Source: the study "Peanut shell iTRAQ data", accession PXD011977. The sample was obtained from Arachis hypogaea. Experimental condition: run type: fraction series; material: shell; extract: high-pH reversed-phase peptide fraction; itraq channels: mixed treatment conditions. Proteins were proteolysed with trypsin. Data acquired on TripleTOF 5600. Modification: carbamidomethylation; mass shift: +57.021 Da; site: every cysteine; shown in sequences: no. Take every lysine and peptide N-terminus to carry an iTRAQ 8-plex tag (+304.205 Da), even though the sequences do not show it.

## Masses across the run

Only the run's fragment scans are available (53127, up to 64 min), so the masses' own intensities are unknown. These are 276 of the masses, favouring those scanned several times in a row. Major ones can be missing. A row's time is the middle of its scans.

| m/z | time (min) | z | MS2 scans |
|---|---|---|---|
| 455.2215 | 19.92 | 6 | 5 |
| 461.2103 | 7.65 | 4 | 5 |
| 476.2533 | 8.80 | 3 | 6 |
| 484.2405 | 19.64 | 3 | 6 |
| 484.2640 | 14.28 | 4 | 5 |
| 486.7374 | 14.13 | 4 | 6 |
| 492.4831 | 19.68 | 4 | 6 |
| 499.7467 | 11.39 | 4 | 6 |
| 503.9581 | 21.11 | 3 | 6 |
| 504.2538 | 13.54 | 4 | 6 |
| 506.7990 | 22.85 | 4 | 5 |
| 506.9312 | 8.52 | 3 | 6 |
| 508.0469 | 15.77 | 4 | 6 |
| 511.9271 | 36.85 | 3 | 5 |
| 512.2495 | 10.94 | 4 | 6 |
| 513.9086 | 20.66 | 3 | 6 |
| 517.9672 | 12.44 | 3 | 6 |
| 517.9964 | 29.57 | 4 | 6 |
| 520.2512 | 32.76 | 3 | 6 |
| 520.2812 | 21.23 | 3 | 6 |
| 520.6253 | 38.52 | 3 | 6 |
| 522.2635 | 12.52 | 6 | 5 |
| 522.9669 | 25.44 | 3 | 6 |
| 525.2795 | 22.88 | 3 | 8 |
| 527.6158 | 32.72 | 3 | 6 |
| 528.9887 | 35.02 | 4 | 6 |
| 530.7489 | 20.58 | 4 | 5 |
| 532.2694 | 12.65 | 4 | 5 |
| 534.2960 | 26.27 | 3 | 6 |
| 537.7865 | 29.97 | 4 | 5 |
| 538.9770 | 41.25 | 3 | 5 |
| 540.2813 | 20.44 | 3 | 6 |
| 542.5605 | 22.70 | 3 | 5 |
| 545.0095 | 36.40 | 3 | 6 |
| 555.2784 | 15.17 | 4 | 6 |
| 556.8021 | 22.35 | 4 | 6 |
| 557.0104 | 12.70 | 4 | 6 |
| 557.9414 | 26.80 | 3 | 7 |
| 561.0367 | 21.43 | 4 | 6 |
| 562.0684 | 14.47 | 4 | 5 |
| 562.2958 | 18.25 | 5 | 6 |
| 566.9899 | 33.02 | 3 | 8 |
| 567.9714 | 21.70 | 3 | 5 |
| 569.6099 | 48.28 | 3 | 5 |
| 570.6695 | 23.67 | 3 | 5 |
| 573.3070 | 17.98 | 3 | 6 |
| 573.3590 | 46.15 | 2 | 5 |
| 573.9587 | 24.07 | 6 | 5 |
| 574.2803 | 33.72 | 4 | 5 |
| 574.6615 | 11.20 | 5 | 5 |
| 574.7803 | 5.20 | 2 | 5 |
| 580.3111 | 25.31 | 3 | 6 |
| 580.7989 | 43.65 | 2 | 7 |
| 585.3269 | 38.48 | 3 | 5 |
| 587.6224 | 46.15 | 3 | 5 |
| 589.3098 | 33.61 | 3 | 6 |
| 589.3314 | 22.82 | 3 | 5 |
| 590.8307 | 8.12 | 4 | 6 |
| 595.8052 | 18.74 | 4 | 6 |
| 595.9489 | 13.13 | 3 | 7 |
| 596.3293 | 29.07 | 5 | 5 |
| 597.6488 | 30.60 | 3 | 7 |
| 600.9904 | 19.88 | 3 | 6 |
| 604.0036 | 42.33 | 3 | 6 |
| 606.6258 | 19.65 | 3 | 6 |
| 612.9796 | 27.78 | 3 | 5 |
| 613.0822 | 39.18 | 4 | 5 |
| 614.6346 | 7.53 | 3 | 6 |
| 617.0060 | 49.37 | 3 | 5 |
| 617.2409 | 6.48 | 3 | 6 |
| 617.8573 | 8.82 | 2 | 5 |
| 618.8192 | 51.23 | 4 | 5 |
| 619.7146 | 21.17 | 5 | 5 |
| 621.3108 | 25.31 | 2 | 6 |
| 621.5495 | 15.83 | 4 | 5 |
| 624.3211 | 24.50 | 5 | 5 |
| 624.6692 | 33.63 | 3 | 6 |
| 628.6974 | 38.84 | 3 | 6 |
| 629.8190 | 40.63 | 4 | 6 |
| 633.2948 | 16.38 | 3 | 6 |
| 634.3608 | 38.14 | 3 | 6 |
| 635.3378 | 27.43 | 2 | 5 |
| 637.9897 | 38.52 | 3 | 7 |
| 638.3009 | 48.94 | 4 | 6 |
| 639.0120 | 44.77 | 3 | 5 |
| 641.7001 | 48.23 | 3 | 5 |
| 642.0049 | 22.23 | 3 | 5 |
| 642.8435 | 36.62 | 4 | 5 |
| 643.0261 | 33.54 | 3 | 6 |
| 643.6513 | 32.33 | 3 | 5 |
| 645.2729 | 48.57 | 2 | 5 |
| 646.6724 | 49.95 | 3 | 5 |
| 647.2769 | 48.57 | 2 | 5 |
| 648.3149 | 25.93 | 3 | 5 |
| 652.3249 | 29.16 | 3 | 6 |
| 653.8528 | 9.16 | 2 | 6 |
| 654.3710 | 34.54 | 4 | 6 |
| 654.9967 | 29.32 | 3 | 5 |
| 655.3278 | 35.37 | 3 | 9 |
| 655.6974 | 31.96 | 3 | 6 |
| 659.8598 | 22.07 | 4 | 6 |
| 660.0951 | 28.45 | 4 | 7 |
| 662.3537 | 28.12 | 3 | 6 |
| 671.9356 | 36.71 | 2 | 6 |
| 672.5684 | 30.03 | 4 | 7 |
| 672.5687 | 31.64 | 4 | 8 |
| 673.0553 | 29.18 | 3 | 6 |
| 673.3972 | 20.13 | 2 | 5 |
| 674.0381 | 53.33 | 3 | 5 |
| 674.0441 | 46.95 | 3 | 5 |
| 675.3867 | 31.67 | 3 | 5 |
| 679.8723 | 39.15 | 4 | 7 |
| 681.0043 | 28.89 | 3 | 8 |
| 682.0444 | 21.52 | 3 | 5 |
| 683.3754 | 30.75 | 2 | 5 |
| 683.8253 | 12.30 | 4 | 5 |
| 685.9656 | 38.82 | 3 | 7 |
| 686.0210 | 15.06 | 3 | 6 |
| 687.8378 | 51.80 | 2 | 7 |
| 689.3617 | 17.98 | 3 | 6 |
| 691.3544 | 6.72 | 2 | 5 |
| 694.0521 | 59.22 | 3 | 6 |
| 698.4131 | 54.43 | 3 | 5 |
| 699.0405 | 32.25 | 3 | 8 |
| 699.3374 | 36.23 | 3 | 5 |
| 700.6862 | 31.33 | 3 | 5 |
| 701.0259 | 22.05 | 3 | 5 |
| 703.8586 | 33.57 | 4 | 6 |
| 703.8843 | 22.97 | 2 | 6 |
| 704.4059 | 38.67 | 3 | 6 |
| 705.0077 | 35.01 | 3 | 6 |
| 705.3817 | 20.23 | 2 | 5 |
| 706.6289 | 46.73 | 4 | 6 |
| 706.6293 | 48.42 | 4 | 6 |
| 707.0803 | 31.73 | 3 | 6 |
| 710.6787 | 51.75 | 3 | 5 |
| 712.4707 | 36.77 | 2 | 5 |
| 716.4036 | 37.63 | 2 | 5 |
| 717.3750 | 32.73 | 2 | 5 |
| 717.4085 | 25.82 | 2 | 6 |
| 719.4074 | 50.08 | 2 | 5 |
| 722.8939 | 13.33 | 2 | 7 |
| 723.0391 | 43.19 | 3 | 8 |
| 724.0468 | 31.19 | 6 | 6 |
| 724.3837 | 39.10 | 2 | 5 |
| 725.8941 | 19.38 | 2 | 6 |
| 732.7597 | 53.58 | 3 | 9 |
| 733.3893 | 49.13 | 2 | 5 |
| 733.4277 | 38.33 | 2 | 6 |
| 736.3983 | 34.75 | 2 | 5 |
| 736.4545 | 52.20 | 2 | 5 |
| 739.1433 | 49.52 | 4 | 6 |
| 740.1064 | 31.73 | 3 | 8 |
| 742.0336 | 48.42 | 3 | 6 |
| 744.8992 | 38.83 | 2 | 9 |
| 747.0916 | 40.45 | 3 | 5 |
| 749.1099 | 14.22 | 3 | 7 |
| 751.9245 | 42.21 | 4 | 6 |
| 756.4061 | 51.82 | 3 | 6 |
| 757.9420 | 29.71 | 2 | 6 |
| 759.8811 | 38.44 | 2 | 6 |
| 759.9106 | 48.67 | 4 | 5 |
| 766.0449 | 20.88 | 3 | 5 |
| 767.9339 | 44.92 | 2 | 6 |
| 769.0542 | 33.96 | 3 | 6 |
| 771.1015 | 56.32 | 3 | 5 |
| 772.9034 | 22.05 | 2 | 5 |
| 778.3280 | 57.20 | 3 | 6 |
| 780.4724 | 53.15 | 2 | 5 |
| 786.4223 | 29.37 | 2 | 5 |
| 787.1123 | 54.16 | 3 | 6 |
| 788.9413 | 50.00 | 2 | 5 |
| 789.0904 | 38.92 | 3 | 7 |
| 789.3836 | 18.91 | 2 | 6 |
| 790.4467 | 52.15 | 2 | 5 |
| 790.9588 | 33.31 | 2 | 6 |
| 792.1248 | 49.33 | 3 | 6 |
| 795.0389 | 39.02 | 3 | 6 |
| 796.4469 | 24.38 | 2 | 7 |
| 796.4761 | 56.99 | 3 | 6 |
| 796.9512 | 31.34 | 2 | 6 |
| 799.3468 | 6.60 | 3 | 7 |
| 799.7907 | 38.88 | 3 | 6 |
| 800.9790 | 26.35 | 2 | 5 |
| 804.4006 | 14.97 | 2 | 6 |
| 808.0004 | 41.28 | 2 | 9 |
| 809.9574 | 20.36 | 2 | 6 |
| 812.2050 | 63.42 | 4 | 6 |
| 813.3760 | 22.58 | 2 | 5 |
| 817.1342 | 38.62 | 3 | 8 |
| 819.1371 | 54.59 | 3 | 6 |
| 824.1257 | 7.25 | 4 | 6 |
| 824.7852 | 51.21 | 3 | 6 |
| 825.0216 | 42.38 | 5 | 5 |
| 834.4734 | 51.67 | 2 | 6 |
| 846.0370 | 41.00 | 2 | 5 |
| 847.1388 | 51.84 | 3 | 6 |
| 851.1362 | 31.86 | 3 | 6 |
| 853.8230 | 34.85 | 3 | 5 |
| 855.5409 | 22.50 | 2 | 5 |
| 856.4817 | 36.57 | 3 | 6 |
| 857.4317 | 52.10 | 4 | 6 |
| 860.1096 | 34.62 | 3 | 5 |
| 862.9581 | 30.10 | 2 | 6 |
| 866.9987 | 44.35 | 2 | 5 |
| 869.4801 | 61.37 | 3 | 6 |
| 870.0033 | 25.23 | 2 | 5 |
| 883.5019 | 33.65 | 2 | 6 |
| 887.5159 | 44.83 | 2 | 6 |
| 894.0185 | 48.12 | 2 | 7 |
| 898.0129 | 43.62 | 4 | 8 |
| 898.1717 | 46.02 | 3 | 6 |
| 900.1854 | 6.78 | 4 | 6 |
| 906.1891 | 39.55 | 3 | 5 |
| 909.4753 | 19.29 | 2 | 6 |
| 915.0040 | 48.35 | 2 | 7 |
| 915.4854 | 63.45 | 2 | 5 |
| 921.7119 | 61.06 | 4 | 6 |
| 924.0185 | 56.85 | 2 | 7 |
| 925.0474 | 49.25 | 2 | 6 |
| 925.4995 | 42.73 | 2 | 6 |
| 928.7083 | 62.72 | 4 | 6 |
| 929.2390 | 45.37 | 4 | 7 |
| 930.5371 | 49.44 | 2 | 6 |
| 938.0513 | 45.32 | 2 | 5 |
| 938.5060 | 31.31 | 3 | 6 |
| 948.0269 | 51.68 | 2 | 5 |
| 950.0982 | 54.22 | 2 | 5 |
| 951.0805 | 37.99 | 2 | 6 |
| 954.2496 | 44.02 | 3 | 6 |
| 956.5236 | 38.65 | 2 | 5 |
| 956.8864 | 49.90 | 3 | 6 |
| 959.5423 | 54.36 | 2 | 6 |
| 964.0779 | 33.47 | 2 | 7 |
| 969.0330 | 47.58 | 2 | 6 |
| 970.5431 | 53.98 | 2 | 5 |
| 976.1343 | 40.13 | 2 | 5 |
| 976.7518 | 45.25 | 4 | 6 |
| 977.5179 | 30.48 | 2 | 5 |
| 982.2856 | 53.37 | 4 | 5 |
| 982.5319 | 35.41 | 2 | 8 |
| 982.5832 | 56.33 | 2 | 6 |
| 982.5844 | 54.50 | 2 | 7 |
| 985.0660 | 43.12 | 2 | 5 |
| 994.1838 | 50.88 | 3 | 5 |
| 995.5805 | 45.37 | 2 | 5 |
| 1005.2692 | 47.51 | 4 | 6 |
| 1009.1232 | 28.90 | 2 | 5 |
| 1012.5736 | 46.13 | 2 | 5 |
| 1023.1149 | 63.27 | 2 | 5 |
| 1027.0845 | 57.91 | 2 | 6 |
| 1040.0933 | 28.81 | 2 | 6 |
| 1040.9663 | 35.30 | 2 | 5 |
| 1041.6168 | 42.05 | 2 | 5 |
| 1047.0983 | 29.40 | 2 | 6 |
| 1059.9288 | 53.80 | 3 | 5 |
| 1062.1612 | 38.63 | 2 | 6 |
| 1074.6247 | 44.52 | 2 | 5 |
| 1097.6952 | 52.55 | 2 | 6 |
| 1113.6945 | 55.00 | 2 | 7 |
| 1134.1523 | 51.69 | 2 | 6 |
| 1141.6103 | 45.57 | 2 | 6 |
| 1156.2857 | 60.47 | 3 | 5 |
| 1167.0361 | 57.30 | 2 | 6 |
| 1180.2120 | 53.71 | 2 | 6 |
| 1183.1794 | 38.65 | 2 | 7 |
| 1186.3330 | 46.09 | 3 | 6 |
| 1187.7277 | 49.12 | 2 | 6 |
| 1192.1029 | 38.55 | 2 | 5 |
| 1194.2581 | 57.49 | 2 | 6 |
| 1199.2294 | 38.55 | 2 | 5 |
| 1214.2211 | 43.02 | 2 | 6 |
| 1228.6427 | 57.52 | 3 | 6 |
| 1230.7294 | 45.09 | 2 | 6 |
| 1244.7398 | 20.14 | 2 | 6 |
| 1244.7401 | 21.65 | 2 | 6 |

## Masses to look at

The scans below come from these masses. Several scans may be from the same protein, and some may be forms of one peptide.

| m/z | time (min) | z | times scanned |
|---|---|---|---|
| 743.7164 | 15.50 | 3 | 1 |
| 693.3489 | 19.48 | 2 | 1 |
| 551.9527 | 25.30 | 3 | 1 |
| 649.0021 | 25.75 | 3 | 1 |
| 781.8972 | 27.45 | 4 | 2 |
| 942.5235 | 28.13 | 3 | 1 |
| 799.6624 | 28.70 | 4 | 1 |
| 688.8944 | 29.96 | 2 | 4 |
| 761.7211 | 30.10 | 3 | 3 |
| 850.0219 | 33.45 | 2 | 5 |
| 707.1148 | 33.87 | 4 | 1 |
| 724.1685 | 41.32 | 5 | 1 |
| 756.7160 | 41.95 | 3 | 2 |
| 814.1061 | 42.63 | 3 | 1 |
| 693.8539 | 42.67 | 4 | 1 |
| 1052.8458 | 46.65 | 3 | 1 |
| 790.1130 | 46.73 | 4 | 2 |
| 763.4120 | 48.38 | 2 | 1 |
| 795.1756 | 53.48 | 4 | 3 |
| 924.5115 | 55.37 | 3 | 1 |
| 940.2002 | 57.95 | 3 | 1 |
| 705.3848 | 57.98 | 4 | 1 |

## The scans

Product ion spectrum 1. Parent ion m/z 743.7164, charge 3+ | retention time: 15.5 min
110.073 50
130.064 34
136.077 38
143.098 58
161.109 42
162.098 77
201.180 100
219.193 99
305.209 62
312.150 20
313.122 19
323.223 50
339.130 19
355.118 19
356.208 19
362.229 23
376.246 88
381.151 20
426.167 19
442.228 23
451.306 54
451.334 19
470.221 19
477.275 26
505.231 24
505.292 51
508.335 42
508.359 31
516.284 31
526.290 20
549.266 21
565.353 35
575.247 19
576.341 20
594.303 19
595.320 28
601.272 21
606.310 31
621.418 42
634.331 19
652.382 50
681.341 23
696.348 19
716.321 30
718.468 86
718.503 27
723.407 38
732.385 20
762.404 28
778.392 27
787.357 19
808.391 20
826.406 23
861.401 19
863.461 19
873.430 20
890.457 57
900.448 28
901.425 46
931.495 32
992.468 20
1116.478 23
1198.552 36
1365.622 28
Peptide: AEEQQNSASDFPIGK, 0.99
From: Polyribonucleotide nucleotidyltransferase 2, mitochondrial (Ahy_B05g074516, A0A444YZ41)
Marked peaks:
  305.209 tag ion
  376.246 b1
  451.306 y1
  505.292 b2
  508.335 y2
  621.418 y3
  634.331 b3
  718.468 y4
  762.404 b4
  873.430 b5-NH3
  890.457 b5

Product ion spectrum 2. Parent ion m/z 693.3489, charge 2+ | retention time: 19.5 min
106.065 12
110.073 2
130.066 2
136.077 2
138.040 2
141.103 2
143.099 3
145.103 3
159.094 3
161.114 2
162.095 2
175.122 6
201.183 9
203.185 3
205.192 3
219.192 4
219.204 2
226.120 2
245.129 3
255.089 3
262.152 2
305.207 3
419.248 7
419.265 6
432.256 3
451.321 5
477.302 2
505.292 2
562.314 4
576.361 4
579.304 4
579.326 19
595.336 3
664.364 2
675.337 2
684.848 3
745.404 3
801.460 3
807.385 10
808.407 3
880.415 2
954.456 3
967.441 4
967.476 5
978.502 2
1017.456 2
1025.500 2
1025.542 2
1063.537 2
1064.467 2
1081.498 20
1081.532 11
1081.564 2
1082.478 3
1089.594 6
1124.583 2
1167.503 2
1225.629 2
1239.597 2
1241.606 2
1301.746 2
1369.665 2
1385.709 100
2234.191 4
Peptide: NSWDFAVSR, 0.99
From: Uncharacterized protein (Ahy_B06g086102, A0A444YWP8)
Marked peaks:
  159.094 Imm-W
  175.122 y1
  245.129 y2-NH3
  262.152 y2
  419.248 b1
  432.256 y4
  579.326 y5
  664.364 a3
  675.337 b3-NH3
  684.848 precursor-NH3++
  807.385 b4
  880.415 y7
  954.456 b5
  967.476 y8
  1025.500 b6
  1124.583 b7
  1385.709 precursor

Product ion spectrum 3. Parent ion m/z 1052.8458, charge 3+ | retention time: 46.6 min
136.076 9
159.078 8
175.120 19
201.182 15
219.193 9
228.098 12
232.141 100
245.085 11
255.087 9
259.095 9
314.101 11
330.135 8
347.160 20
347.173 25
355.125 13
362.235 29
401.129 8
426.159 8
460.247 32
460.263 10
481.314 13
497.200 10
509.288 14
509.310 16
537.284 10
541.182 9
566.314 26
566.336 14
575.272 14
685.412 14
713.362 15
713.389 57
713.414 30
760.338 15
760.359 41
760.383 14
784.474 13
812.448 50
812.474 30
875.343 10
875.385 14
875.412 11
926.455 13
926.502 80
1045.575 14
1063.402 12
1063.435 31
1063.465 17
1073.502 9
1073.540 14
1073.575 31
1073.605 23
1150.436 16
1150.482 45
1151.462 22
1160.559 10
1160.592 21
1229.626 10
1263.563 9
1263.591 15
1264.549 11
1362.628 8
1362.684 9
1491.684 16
Peptide: GFGFVNFSSDESASSALSGMDGQDLNGR, 0.90
From: RRM domain-containing protein (Ahy_A04g021461, A0A445DKG9)
Marked peaks:
  175.120 y1
  232.141 y2
  362.235 b1
  481.314 a2
  509.310 b2
  566.314 b3
  713.389 b4
  812.474 b5
  926.502 b6
  1045.575 a7
  1073.575 b7
  1160.592 b8
  1229.626 b9-H2O
  1362.684 b10
  1491.684 b11

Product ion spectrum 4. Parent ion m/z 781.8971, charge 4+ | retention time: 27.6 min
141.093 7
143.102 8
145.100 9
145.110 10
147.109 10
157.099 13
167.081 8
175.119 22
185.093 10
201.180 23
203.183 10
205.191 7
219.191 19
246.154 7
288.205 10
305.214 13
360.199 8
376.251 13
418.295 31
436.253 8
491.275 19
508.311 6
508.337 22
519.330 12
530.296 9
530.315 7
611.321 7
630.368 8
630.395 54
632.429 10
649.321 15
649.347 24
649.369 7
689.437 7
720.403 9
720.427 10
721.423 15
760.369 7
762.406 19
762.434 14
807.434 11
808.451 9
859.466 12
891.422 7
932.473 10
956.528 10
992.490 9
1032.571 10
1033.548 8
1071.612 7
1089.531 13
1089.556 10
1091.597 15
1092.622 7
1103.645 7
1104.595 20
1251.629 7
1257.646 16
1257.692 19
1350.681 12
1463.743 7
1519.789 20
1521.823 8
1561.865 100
Peptide: SAADLPPHQEIGMPSLSPTMTEGNIAR, 0.90
From: Acetyltransferase component of pyruvate dehydrogenase complex (Ahy_B09g095838, A0A444XGN0)
Marked peaks:
  175.119 y1
  246.154 y2
  530.296 y5
  611.321 b9++
  649.347 b4
  762.434 b5
  859.466 b6
  891.422 y8
  956.528 b7
  992.490 y9
  1089.531 y10
  1350.681 b10
  1463.743 b11

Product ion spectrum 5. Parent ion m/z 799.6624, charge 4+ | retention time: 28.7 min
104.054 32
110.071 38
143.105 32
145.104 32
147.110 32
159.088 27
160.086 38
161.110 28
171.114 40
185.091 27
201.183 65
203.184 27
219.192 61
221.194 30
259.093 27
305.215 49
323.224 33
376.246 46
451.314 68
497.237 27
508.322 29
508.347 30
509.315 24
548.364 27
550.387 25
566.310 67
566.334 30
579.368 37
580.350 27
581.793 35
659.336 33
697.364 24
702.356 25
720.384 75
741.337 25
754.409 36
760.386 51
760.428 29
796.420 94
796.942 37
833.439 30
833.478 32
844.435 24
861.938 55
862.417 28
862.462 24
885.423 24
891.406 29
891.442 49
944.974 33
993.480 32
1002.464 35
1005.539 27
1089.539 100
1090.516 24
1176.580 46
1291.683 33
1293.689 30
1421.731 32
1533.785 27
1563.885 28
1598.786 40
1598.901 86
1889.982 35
Against scan 4, this peptide measures about 71.06 Da heavier. The peaks in common include scan 4's y8 and y10. Moved by the same mass: scan 4's b5 to 833.478 (b6 here), b10 to 1421.731 (b11 here).
Peptide: ASAADLPPHQEIGMPSLSPTMTEGNIAR, 0.90
From: Acetyltransferase component of pyruvate dehydrogenase complex (Ahy_B09g095838, A0A444XGN0)
Marked peaks:
  104.054 Imm-M
  110.071 Imm-H
  305.215 tag ion
  376.246 b1
  659.336 y6
  702.356 b11-H2O++
  720.384 b5
  760.386 y7
  796.420 b13++
  833.478 b6
  861.938 b14++
  891.442 y8
  944.974 b16-H2O++
  1089.539 y10
  1176.580 y11
  1421.731 b11

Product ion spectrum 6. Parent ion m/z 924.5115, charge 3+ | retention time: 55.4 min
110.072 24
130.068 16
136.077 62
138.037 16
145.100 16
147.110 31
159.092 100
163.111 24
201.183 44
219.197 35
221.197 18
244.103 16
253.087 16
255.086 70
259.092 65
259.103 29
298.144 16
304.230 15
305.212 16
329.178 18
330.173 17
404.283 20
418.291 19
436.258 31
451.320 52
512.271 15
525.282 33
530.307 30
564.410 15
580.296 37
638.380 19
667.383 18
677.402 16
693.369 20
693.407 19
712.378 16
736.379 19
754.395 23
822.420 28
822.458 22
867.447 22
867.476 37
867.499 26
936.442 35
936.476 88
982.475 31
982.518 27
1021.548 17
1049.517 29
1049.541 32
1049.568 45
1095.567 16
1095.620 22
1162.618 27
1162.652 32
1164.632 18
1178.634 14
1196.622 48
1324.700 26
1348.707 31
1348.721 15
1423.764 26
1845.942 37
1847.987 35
Peptide: MGSIENLLWVQTLDLSHNQLR, 0.99
From: Geranylgeranyl transferase type-2 subunit alpha (Ahy_B09g095724, A0A444XFV8)
Marked peaks:
  110.072 Imm-H
  159.092 Imm-W
  305.212 tag ion
  436.258 b1
  530.307 y4
  580.296 b3
  712.378 y12++
  736.379 y6-H2O
  754.395 y6
  822.420 b5
  867.476 y7
  936.476 b6
  982.518 y8
  1049.568 b7
  1162.652 b8
  1178.634 b18++
  1196.622 y10
  1324.700 y11
  1348.721 b9
  1423.764 y12

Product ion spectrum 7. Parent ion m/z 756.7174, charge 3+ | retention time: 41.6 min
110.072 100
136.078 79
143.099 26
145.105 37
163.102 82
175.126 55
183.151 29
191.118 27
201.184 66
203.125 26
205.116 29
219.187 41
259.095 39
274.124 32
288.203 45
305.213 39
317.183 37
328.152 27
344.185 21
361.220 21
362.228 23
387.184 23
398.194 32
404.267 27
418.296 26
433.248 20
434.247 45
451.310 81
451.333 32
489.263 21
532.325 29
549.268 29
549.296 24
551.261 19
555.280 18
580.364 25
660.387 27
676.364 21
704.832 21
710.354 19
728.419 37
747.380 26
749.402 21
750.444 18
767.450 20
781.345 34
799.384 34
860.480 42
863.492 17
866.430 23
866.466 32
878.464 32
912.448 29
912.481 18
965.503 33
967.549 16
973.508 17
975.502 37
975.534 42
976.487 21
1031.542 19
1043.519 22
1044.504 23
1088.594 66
Peptide: EN(deam)YSIMHLDLASLDSVR, 0.95
From: NADPH-protochlorophyllide oxidoreductase (Ahy_A08g040226, A0A445BZ81)
Marked peaks:
  110.072 Imm-H
  136.078 Imm-Y
  305.213 tag ion
  361.220 y3
  387.184 internal DLAS
  434.247 b1
  676.364 y6
  704.832 b9++
  799.384 b4
  860.480 y8
  912.448 b5
  975.502 y9
  1043.519 b6
  1088.594 y10

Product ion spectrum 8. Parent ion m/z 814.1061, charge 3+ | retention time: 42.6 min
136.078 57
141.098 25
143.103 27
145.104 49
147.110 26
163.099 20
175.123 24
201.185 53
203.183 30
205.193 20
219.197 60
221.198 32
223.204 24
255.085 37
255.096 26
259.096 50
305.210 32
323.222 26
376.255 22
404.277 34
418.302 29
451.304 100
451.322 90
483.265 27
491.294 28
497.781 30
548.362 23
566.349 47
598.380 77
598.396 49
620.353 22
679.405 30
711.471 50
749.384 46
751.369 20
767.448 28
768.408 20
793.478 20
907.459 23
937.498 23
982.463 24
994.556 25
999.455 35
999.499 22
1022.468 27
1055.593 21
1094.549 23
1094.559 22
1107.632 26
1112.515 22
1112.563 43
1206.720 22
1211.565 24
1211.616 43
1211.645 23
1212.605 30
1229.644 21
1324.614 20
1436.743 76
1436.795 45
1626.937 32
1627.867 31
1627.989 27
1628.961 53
Peptide: WEEYSLVSSDQTLFK, 0.98
From: Enoyl reductase (ER) domain-containing protein (Ahy_A02g009977, A0A445EIY9)
Marked peaks:
  136.078 Imm-Y
  305.210 tag ion
  451.322 y1
  491.294 b1
  598.380 y2
  711.471 y3
  749.384 b3
  999.455 b5
  1055.593 y6
  1094.549 b6-H2O
  1112.563 b6
  1211.616 b7
  1211.645 y8-H2O
  1229.644 y8

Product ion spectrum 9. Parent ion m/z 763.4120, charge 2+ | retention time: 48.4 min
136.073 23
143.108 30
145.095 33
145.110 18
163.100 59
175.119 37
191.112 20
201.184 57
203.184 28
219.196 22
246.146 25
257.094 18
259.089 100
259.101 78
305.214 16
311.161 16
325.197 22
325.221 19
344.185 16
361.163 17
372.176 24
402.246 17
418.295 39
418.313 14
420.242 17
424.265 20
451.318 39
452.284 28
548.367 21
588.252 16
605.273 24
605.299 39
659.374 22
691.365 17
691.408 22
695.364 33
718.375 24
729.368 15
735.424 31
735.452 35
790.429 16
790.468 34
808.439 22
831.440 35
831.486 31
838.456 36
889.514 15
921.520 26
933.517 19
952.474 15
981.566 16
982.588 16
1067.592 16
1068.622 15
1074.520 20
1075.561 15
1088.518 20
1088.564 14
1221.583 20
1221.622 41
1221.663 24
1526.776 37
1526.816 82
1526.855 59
Peptide: FQDLLPAMMR, 0.90
From: Mitogen-activated protein kinase (Ahy_B03g061716, A0A444ZRX3)
Marked peaks:
  175.119 y1
  305.214 tag ion
  452.284 b1
  588.252 y5-NH3
  605.299 y5
  695.364 b3
  718.375 y6
  790.429 b4-H2O
  808.439 b4
  921.520 b5

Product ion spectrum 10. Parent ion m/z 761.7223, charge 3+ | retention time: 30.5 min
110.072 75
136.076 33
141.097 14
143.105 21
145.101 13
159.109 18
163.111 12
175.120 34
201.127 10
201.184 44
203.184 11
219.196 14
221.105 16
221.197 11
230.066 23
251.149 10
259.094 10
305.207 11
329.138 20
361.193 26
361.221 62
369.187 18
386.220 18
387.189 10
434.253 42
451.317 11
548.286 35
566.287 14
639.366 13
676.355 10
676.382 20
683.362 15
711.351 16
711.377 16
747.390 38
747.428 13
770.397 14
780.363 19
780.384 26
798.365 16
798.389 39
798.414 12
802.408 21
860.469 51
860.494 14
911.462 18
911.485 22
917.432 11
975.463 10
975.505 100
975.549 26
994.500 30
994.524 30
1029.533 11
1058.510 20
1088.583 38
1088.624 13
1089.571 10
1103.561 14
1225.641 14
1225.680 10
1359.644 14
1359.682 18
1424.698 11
Relative to scan 7, this peptide measures about 15.01 Da heavier. Recurring here: that scan's b1, y3, y6, y8, y9 and y10. Moved by the same mass: scan 7's b6 to 1058.510.
Peptide: ENYSIM(ox)HLDLASLDSVR, 0.99
From: NADPH-protochlorophyllide oxidoreductase (Ahy_A08g040226, A0A445BZ81)
Marked peaks:
  110.072 Imm-H
  136.076 Imm-Y
  175.120 y1
  251.149 internal HL
  361.221 y3
  434.253 b1
  548.286 b2
  676.355 y6
  683.362 a3
  711.351 b3
  747.390 y7
  770.397 a4
  780.384 b4-H2O
  798.389 b4
  860.494 y8
  911.485 b5
  975.505 y9
  1058.510 b6
  1088.583 y10
  1225.641 y11
  1359.682 b9-CH4SO

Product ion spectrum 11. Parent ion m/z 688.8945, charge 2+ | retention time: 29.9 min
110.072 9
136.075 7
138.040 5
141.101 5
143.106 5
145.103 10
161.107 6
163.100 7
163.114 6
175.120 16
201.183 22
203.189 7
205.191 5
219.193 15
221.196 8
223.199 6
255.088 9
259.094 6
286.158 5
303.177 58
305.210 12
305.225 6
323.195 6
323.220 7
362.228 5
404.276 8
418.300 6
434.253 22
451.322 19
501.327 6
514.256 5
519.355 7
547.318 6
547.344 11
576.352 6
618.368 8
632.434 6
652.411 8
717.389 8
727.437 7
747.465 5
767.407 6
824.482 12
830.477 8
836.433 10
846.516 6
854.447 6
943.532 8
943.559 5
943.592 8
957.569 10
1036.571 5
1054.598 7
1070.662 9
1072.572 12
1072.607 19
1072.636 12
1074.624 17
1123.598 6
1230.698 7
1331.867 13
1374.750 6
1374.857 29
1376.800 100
Peptide: ELISVLDQR, 0.90
From: SMC hinge domain-containing protein (Ahy_A07g031603, A0A445C4G7)
Marked peaks:
  175.120 y1
  303.177 y2
  305.210 tag ion
  434.253 b1
  514.256 y4-NH3
  519.355 a2
  547.344 b2
  632.434 a3
  717.389 y6
  747.465 b4
  830.477 y7
  846.516 b5
  943.559 y8
  1074.624 b7
  1376.800 precursor

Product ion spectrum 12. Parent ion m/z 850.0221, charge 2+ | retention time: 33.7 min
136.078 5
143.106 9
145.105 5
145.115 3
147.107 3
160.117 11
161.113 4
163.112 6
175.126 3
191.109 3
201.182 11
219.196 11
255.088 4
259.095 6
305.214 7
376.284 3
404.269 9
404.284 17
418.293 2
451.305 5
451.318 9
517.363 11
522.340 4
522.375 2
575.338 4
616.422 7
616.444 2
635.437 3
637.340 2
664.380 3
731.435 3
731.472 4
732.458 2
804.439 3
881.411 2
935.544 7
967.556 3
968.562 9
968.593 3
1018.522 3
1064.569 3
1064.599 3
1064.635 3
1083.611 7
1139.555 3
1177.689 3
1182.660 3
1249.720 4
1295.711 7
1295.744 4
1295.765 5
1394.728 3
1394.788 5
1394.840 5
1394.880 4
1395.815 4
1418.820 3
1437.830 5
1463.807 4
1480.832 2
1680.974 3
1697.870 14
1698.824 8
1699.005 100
Peptide: VLVDGFEIAK, 0.99
From: T-complex protein 1 subunit zeta (Ahy_A04g017088, A0A445D9Y2)
Marked peaks:
  305.214 tag ion
  376.284 a1
  404.284 b1
  451.318 y1
  517.363 b2
  616.444 b3
  635.437 y3
  731.472 b4
  935.544 b6
  968.562 y6
  1064.599 b7
  1083.611 y7
  1177.689 b8
  1182.660 y8
  1295.744 y9

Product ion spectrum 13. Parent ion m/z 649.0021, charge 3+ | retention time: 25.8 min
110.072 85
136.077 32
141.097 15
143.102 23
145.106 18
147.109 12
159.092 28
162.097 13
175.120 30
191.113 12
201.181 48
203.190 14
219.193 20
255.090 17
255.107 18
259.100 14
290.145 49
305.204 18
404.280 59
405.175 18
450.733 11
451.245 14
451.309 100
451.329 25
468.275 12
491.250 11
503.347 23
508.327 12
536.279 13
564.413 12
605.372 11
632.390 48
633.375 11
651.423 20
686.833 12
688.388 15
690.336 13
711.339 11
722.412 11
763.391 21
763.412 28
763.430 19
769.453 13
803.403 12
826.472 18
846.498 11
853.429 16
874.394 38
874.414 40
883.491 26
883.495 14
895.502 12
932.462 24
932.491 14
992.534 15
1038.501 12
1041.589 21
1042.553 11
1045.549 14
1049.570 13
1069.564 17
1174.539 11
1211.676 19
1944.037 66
Peptide: TELDHLEDDVVISR, 0.90
From: TPX2 C-terminal domain-containing protein (Ahy_B03g062680, A0A444ZV39)
Marked peaks:
  110.072 Imm-H
  175.120 y1
  450.733 b5++
  686.833 b9++
  688.388 y6
  763.412 b4
  932.462 y8
  1045.549 y9
Another precursor seems to contribute: VVEHGGWPSWVDDR/3 at m/z 648.31, with y2 290.145, y3 405.175, b2 503.347, b3 632.390, b4 769.453, b5 826.472, b6 883.491, b7 1069.564

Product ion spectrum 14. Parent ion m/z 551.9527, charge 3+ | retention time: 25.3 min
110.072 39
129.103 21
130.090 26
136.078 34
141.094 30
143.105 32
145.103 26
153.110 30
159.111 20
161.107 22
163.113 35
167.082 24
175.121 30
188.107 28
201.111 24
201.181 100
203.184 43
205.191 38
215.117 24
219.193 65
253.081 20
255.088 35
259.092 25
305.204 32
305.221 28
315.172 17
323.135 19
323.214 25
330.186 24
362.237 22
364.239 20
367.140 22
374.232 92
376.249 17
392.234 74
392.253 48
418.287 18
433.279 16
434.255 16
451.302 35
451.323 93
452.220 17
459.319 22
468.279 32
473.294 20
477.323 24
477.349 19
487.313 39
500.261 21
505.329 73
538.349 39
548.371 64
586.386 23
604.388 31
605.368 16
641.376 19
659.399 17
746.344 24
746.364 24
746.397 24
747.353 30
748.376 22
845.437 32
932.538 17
Peptide: no confident match

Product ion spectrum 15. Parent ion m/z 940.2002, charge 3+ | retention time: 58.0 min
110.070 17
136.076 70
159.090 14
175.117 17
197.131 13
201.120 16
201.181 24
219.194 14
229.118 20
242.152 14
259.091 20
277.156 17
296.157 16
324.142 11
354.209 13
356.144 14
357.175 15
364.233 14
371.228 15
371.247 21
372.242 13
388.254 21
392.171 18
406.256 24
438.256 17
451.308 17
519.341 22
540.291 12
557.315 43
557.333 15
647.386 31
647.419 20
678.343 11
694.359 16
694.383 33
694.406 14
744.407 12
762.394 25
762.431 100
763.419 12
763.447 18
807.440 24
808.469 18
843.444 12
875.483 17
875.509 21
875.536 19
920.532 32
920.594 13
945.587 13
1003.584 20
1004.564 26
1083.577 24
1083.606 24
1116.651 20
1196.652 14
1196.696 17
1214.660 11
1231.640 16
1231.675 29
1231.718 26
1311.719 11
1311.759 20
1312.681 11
Peptide: TLQDLQLDYLDLYLIHWPVR, 0.99
From: NADP-dependent oxidoreductase domain-containing protein (Ahy_B02g060783, A0A445AJH5)
Marked peaks:
  110.070 Imm-H
  136.076 Imm-Y
  159.090 Imm-W
  175.117 y1
  201.120 internal DL-CO
  229.118 internal DL
  324.142 internal HW
  354.209 y3-NH3
  357.175 internal LQD
  364.233 internal LIH
  371.247 y3
  406.256 b1
  519.341 b2
  540.291 y4-NH3
  557.315 y4
  694.383 y5
  744.407 b4-H2O
  762.431 b4
  843.444 y13-NH3++
  875.509 b5
  920.532 y7
  1003.584 b6
  1083.606 y8
  1116.651 b7
  1196.696 y9
  1214.660 b8-NH3
  1231.675 b8
  1311.719 y10

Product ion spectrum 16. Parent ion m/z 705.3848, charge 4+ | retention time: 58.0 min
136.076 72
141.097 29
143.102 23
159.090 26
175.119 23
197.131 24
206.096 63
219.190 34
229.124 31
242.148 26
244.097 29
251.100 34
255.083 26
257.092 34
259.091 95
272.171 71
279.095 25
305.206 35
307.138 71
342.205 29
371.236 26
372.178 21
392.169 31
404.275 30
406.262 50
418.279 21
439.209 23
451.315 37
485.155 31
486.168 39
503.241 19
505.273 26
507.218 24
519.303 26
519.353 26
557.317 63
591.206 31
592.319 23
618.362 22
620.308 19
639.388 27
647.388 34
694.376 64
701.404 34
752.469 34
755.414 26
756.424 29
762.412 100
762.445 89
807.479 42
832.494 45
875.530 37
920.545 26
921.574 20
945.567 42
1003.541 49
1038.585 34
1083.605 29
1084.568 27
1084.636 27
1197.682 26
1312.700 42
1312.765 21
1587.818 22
The same neutral mass as scan 15, in a different charge state and at about the same time. Recurring here: that scan's b1, b2, b4, y1, y4, y5, y7 and y8.
Peptide: TLQDLQLDYLDLYLIHWPVR, 0.98
From: NADP-dependent oxidoreductase domain-containing protein (Ahy_B02g060783, A0A445AJH5)
Marked peaks:
  136.076 Imm-Y
  159.090 Imm-W
  175.119 y1
  342.205 internal LDL
  371.236 y3
  406.262 b1
  519.353 b2
  557.317 y4
  694.376 y5
  762.445 b4
  875.530 b5
  920.545 y7
  1083.605 y8

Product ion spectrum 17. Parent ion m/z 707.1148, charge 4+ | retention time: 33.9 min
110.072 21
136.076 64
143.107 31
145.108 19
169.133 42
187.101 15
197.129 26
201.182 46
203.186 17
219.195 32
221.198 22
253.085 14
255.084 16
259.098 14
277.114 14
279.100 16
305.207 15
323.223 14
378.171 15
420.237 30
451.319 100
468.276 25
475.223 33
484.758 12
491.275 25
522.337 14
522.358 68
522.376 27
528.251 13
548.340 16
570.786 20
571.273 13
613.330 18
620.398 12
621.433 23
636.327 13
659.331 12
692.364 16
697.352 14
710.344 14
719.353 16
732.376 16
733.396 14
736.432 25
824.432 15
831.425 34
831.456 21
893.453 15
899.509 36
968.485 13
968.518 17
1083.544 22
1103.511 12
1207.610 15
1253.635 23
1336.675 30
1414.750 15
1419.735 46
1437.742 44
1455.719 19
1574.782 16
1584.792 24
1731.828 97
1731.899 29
Peptide: YTYVHNGLTTFEPVYDVAK, 0.90
From: Uncharacterized protein (Ahy_B06g086102, A0A444YWP8)
Marked peaks:
  110.072 Imm-H
  136.076 Imm-Y
  451.319 y1
  468.276 b1
  475.223 internal TFEP
  484.758 b5++
  491.275 y6-NH3++
  522.358 y2
  621.433 y3
  732.376 b3
  831.456 b4
  899.509 y5
  968.518 b5
  1336.675 b9-NH3
  1437.742 b10-NH3
  1584.792 b11-NH3

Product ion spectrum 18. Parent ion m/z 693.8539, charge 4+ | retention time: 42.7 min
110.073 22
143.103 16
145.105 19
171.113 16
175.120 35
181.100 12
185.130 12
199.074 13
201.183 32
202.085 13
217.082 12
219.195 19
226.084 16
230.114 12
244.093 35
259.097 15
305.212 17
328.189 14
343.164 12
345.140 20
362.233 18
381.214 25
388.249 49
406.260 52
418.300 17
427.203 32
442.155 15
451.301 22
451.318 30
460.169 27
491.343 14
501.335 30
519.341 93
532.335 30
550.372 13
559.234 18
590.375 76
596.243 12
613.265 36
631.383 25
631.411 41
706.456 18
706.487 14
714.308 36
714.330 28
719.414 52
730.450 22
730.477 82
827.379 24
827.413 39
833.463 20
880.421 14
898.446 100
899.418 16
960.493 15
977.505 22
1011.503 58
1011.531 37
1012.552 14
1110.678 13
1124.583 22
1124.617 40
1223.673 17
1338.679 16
Peptide: TLAENSGLDTQDVIIALTGEHDR, 0.99
From: T-complex protein 1 subunit zeta (Ahy_A04g017088, A0A445D9Y2)
Marked peaks:
  110.073 Imm-H
  171.113 internal GL
  175.120 y1
  217.082 internal DT
  230.114 internal TQ
  244.093 internal EN
  305.212 tag ion
  345.140 internal DTQ
  406.260 b1
  427.203 y3
  491.343 a2
  501.335 b2-H2O
  519.341 b2
  590.375 b3
  596.243 y5-NH3
  613.265 y5
  714.308 y6
  719.414 b4
  827.413 y7
  833.463 b5
  880.421 y8-H2O
  898.446 y8
  960.493 b7-NH3
  977.505 b7
  1011.531 y9
  1124.617 y10
  1223.673 y11
  1338.679 y12

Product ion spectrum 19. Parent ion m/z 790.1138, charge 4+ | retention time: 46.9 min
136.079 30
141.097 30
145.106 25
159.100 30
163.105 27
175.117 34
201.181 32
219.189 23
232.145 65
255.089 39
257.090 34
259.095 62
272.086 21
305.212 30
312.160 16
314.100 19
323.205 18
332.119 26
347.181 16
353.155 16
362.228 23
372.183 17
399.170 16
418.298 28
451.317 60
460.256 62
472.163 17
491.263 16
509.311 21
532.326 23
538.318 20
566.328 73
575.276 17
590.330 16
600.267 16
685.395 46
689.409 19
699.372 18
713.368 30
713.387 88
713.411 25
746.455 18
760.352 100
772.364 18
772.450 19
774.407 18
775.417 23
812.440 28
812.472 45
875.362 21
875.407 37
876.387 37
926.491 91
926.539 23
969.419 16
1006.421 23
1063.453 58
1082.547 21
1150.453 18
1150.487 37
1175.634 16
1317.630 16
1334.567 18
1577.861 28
Against scan 3, this peptide measures about 0.91 Da heavier. Recurring here: that scan's b1, b2, b3, b4, b5, b6, y1 and y2.
Peptide: GFGFVNFSSDESASSALSGMDGQDLN(deam)GR, 0.98
From: RRM domain-containing protein (Ahy_A04g021461, A0A445DKG9)
Marked peaks:
  175.117 y1
  232.145 y2
  305.212 tag ion
  362.228 b1
  460.256 y4
  509.311 b2
  566.328 b3
  575.276 y5
  685.395 a4
  713.387 b4
  760.352 y7
  812.472 b5
  926.491 b6
  1006.421 y9
  1063.453 y10
  1150.487 y11

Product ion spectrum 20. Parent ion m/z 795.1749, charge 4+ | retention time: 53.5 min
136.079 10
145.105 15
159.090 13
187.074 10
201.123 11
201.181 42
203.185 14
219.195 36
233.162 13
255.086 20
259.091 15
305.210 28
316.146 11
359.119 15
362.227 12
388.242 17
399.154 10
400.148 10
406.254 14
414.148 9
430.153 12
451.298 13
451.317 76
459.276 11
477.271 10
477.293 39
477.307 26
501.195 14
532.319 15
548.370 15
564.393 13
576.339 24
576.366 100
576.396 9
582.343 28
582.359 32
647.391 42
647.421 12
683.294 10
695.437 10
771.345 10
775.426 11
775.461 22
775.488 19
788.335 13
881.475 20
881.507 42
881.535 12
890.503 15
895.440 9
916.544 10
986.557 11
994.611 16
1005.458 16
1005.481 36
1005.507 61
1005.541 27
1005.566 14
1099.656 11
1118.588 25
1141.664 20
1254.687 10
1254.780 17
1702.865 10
Peptide: TAVAQDDISGDGTTSTVIFIGELMK, 0.99
From: T-complex protein 1 subunit zeta (Ahy_A04g017088, A0A445D9Y2)
Marked peaks:
  305.210 tag ion
  359.119 internal QDD
  406.254 b1
  430.153 internal AQDD
  451.317 y1
  477.293 b2
  548.370 a3
  576.366 b3
  582.359 y2
  647.391 b4
  695.437 y3
  775.461 b5
  881.507 y5
  890.503 b6
  1005.507 b7
  1118.588 b8
  1141.664 y7

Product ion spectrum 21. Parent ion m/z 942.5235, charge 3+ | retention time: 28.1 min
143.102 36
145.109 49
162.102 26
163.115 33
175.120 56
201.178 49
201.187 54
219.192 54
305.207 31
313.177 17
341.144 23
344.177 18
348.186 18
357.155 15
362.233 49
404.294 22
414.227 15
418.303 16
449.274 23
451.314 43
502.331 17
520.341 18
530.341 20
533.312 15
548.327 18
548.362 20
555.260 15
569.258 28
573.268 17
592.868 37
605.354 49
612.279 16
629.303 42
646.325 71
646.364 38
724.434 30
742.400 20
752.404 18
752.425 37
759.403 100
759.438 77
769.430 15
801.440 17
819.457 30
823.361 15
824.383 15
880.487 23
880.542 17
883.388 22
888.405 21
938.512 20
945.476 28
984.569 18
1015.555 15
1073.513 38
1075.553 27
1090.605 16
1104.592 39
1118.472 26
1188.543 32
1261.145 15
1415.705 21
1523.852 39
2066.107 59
Peptide: GSVGFKPENLDQADIPSTWR, 0.99
From: NADP-dependent oxidoreductase domain-containing protein (Ahy_B02g060783, A0A445AJH5)
Marked peaks:
  175.120 y1
  341.144 internal PEN
  344.177 y2-NH3
  362.233 b1
  449.274 b2
  520.341 a3
  548.327 b3
  569.258 internal PENLD
  592.868 b6++
  605.354 b4
  629.303 y5-NH3
  646.325 y5
  742.400 y6-NH3
  752.425 b5
  759.403 y6
  945.476 y8
  1090.605 b15++
  1188.543 y10
  1415.705 y12

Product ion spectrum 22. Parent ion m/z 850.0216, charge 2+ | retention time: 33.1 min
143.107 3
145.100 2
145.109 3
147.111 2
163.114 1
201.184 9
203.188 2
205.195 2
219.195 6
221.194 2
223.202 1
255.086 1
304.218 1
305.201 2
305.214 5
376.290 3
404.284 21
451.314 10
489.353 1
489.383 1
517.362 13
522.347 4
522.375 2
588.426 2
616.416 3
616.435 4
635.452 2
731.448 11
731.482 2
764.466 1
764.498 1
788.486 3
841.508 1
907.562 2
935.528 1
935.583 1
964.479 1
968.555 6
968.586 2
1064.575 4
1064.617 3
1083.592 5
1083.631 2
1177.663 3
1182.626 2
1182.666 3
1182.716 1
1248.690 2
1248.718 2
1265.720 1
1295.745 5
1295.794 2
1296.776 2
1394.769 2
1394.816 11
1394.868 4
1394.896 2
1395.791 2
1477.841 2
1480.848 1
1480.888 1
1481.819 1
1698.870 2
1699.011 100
The same precursor as scan 12. Recurring here: scan 12's b3, b6, b7, b8, y1, y7, y8 and y9.
Peptide: VLVDGFEIAK, 0.99
From: T-complex protein 1 subunit zeta (Ahy_A04g017088, A0A445D9Y2)
Marked peaks:
  305.214 tag ion
  376.290 a1
  404.284 b1
  451.314 y1
  517.362 b2
  522.347 y2
  588.426 a3
  616.435 b3
  731.448 b4
  764.466 y4
  788.486 b5
  841.508 precursor-NH3++
  935.528 b6
  968.586 y6
  1064.575 b7
  1083.592 y7
  1177.663 b8
  1182.666 y8
  1248.718 b9
  1295.745 y9
  1699.011 precursor

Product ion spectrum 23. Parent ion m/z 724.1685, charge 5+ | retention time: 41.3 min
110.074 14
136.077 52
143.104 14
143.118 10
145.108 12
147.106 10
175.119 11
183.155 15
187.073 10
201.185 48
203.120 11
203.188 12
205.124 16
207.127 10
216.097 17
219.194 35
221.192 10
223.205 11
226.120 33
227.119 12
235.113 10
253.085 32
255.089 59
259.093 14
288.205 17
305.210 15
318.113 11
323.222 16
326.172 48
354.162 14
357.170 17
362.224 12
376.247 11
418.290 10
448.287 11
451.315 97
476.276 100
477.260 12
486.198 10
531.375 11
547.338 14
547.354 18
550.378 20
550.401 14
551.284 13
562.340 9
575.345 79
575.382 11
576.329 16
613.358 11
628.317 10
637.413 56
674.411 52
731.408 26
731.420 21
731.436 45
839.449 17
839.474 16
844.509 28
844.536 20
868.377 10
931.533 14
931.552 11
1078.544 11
Peptide: GNVVGLSQNTGEPIDPQMEGIFDNYSVK, 0.90
From: T-complex protein 1 subunit zeta (Ahy_A04g017088, A0A445D9Y2)
Marked peaks:
  136.077 Imm-Y
  305.210 tag ion
  318.113 internal MEG
  326.172 internal PID
  448.287 a2
  451.315 y1
  476.276 b2
  486.198 internal PQME
  547.354 a3
  550.378 y2
  551.284 internal PIDPQ
  575.345 b3
  637.413 y3
  674.411 b4
  731.436 b5
  844.509 b6
  931.552 b7

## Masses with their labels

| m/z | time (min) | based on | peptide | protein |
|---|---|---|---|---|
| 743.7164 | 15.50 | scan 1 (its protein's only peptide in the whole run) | AEEQQNSASDFPIGK | Polyribonucleotide nucleotidyltransferase 2, mitochondrial (A0A444YZ41) (rests on one peptide) |
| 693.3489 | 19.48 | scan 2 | NSWDFAVSR | Uncharacterized protein (A0A444YWP8) |
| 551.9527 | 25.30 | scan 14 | unknown | - |
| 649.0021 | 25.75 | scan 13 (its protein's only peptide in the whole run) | TELDHLEDDVVISR | TPX2 C-terminal domain-containing protein (A0A444ZV39) (rests on one peptide) |
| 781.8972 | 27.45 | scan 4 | SAADLPPHQEIGMPSLSPTMTEGNIAR | Acetyltransferase component of pyruvate dehydrogenase complex (A0A444XGN0) |
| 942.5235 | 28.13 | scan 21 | GSVGFKPENLDQADIPSTWR | NADP-dependent oxidoreductase domain-containing protein (A0A445AJH5) |
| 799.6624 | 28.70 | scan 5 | ASAADLPPHQEIGMPSLSPTMTEGNIAR | Acetyltransferase component of pyruvate dehydrogenase complex (A0A444XGN0) |
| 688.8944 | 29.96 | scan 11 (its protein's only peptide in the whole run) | ELISVLDQR | SMC hinge domain-containing protein (A0A445C4G7) (rests on one peptide) |
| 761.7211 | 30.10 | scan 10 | ENYSIM(ox)HLDLASLDSVR | NADPH-protochlorophyllide oxidoreductase (A0A445BZ81) |
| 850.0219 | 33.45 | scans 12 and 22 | VLVDGFEIAK | T-complex protein 1 subunit zeta (A0A445D9Y2) |
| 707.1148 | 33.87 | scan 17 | YTYVHNGLTTFEPVYDVAK | Uncharacterized protein (A0A444YWP8) |
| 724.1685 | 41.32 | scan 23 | GNVVGLSQNTGEPIDPQMEGIFDNYSVK | T-complex protein 1 subunit zeta (A0A445D9Y2) |
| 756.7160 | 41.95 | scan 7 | EN(deam)YSIMHLDLASLDSVR | NADPH-protochlorophyllide oxidoreductase (A0A445BZ81) |
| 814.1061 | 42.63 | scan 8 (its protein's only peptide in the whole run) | WEEYSLVSSDQTLFK | Enoyl reductase (ER) domain-containing protein (A0A445EIY9) (rests on one peptide) |
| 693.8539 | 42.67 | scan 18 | TLAENSGLDTQDVIIALTGEHDR | T-complex protein 1 subunit zeta (A0A445D9Y2) |
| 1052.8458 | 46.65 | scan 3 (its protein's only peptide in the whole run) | GFGFVNFSSDESASSALSGMDGQDLNGR | RRM domain-containing protein (A0A445DKG9) (rests on one peptide) |
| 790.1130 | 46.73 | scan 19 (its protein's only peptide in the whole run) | GFGFVNFSSDESASSALSGMDGQDLN(deam)GR | RRM domain-containing protein (A0A445DKG9) (rests on one peptide) |
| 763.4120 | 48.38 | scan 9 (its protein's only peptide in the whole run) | FQDLLPAMMR | Mitogen-activated protein kinase (A0A444ZRX3) (rests on one peptide) |
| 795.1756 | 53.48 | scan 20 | TAVAQDDISGDGTTSTVIFIGELMK | T-complex protein 1 subunit zeta (A0A445D9Y2) |
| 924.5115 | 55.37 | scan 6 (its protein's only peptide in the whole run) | MGSIENLLWVQTLDLSHNQLR | Geranylgeranyl transferase type-2 subunit alpha (A0A444XFV8) (rests on one peptide) |
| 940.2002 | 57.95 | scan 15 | TLQDLQLDYLDLYLIHWPVR | NADP-dependent oxidoreductase domain-containing protein (A0A445AJH5) |
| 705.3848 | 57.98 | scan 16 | TLQDLQLDYLDLYLIHWPVR | NADP-dependent oxidoreductase domain-containing protein (A0A445AJH5) |

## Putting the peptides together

- Scans 2 and 17: 2 peptides of Uncharacterized protein (Ahy_B06g086102, A0A444YWP8). These scans cover residues 127-154 of its 214 residues.
- Scans 4 and 5: 2 peptides of Acetyltransferase component of pyruvate dehydrogenase complex (Ahy_B09g095838, A0A444XGN0). These scans cover residues 106-133 of its 543 residues.
- Scans 12, 18, 20, 22 and 23: 4 peptides of T-complex protein 1 subunit zeta (Ahy_A04g017088, A0A445D9Y2). These scans cover residues 79-103, 117-126 and 484-534 of its 565 residues.
- Scans 15, 16 and 21: 2 peptides of NADP-dependent oxidoreductase domain-containing protein (Ahy_B02g060783, A0A445AJH5). These scans cover residues 128-147 and 151-170 of its 342 residues.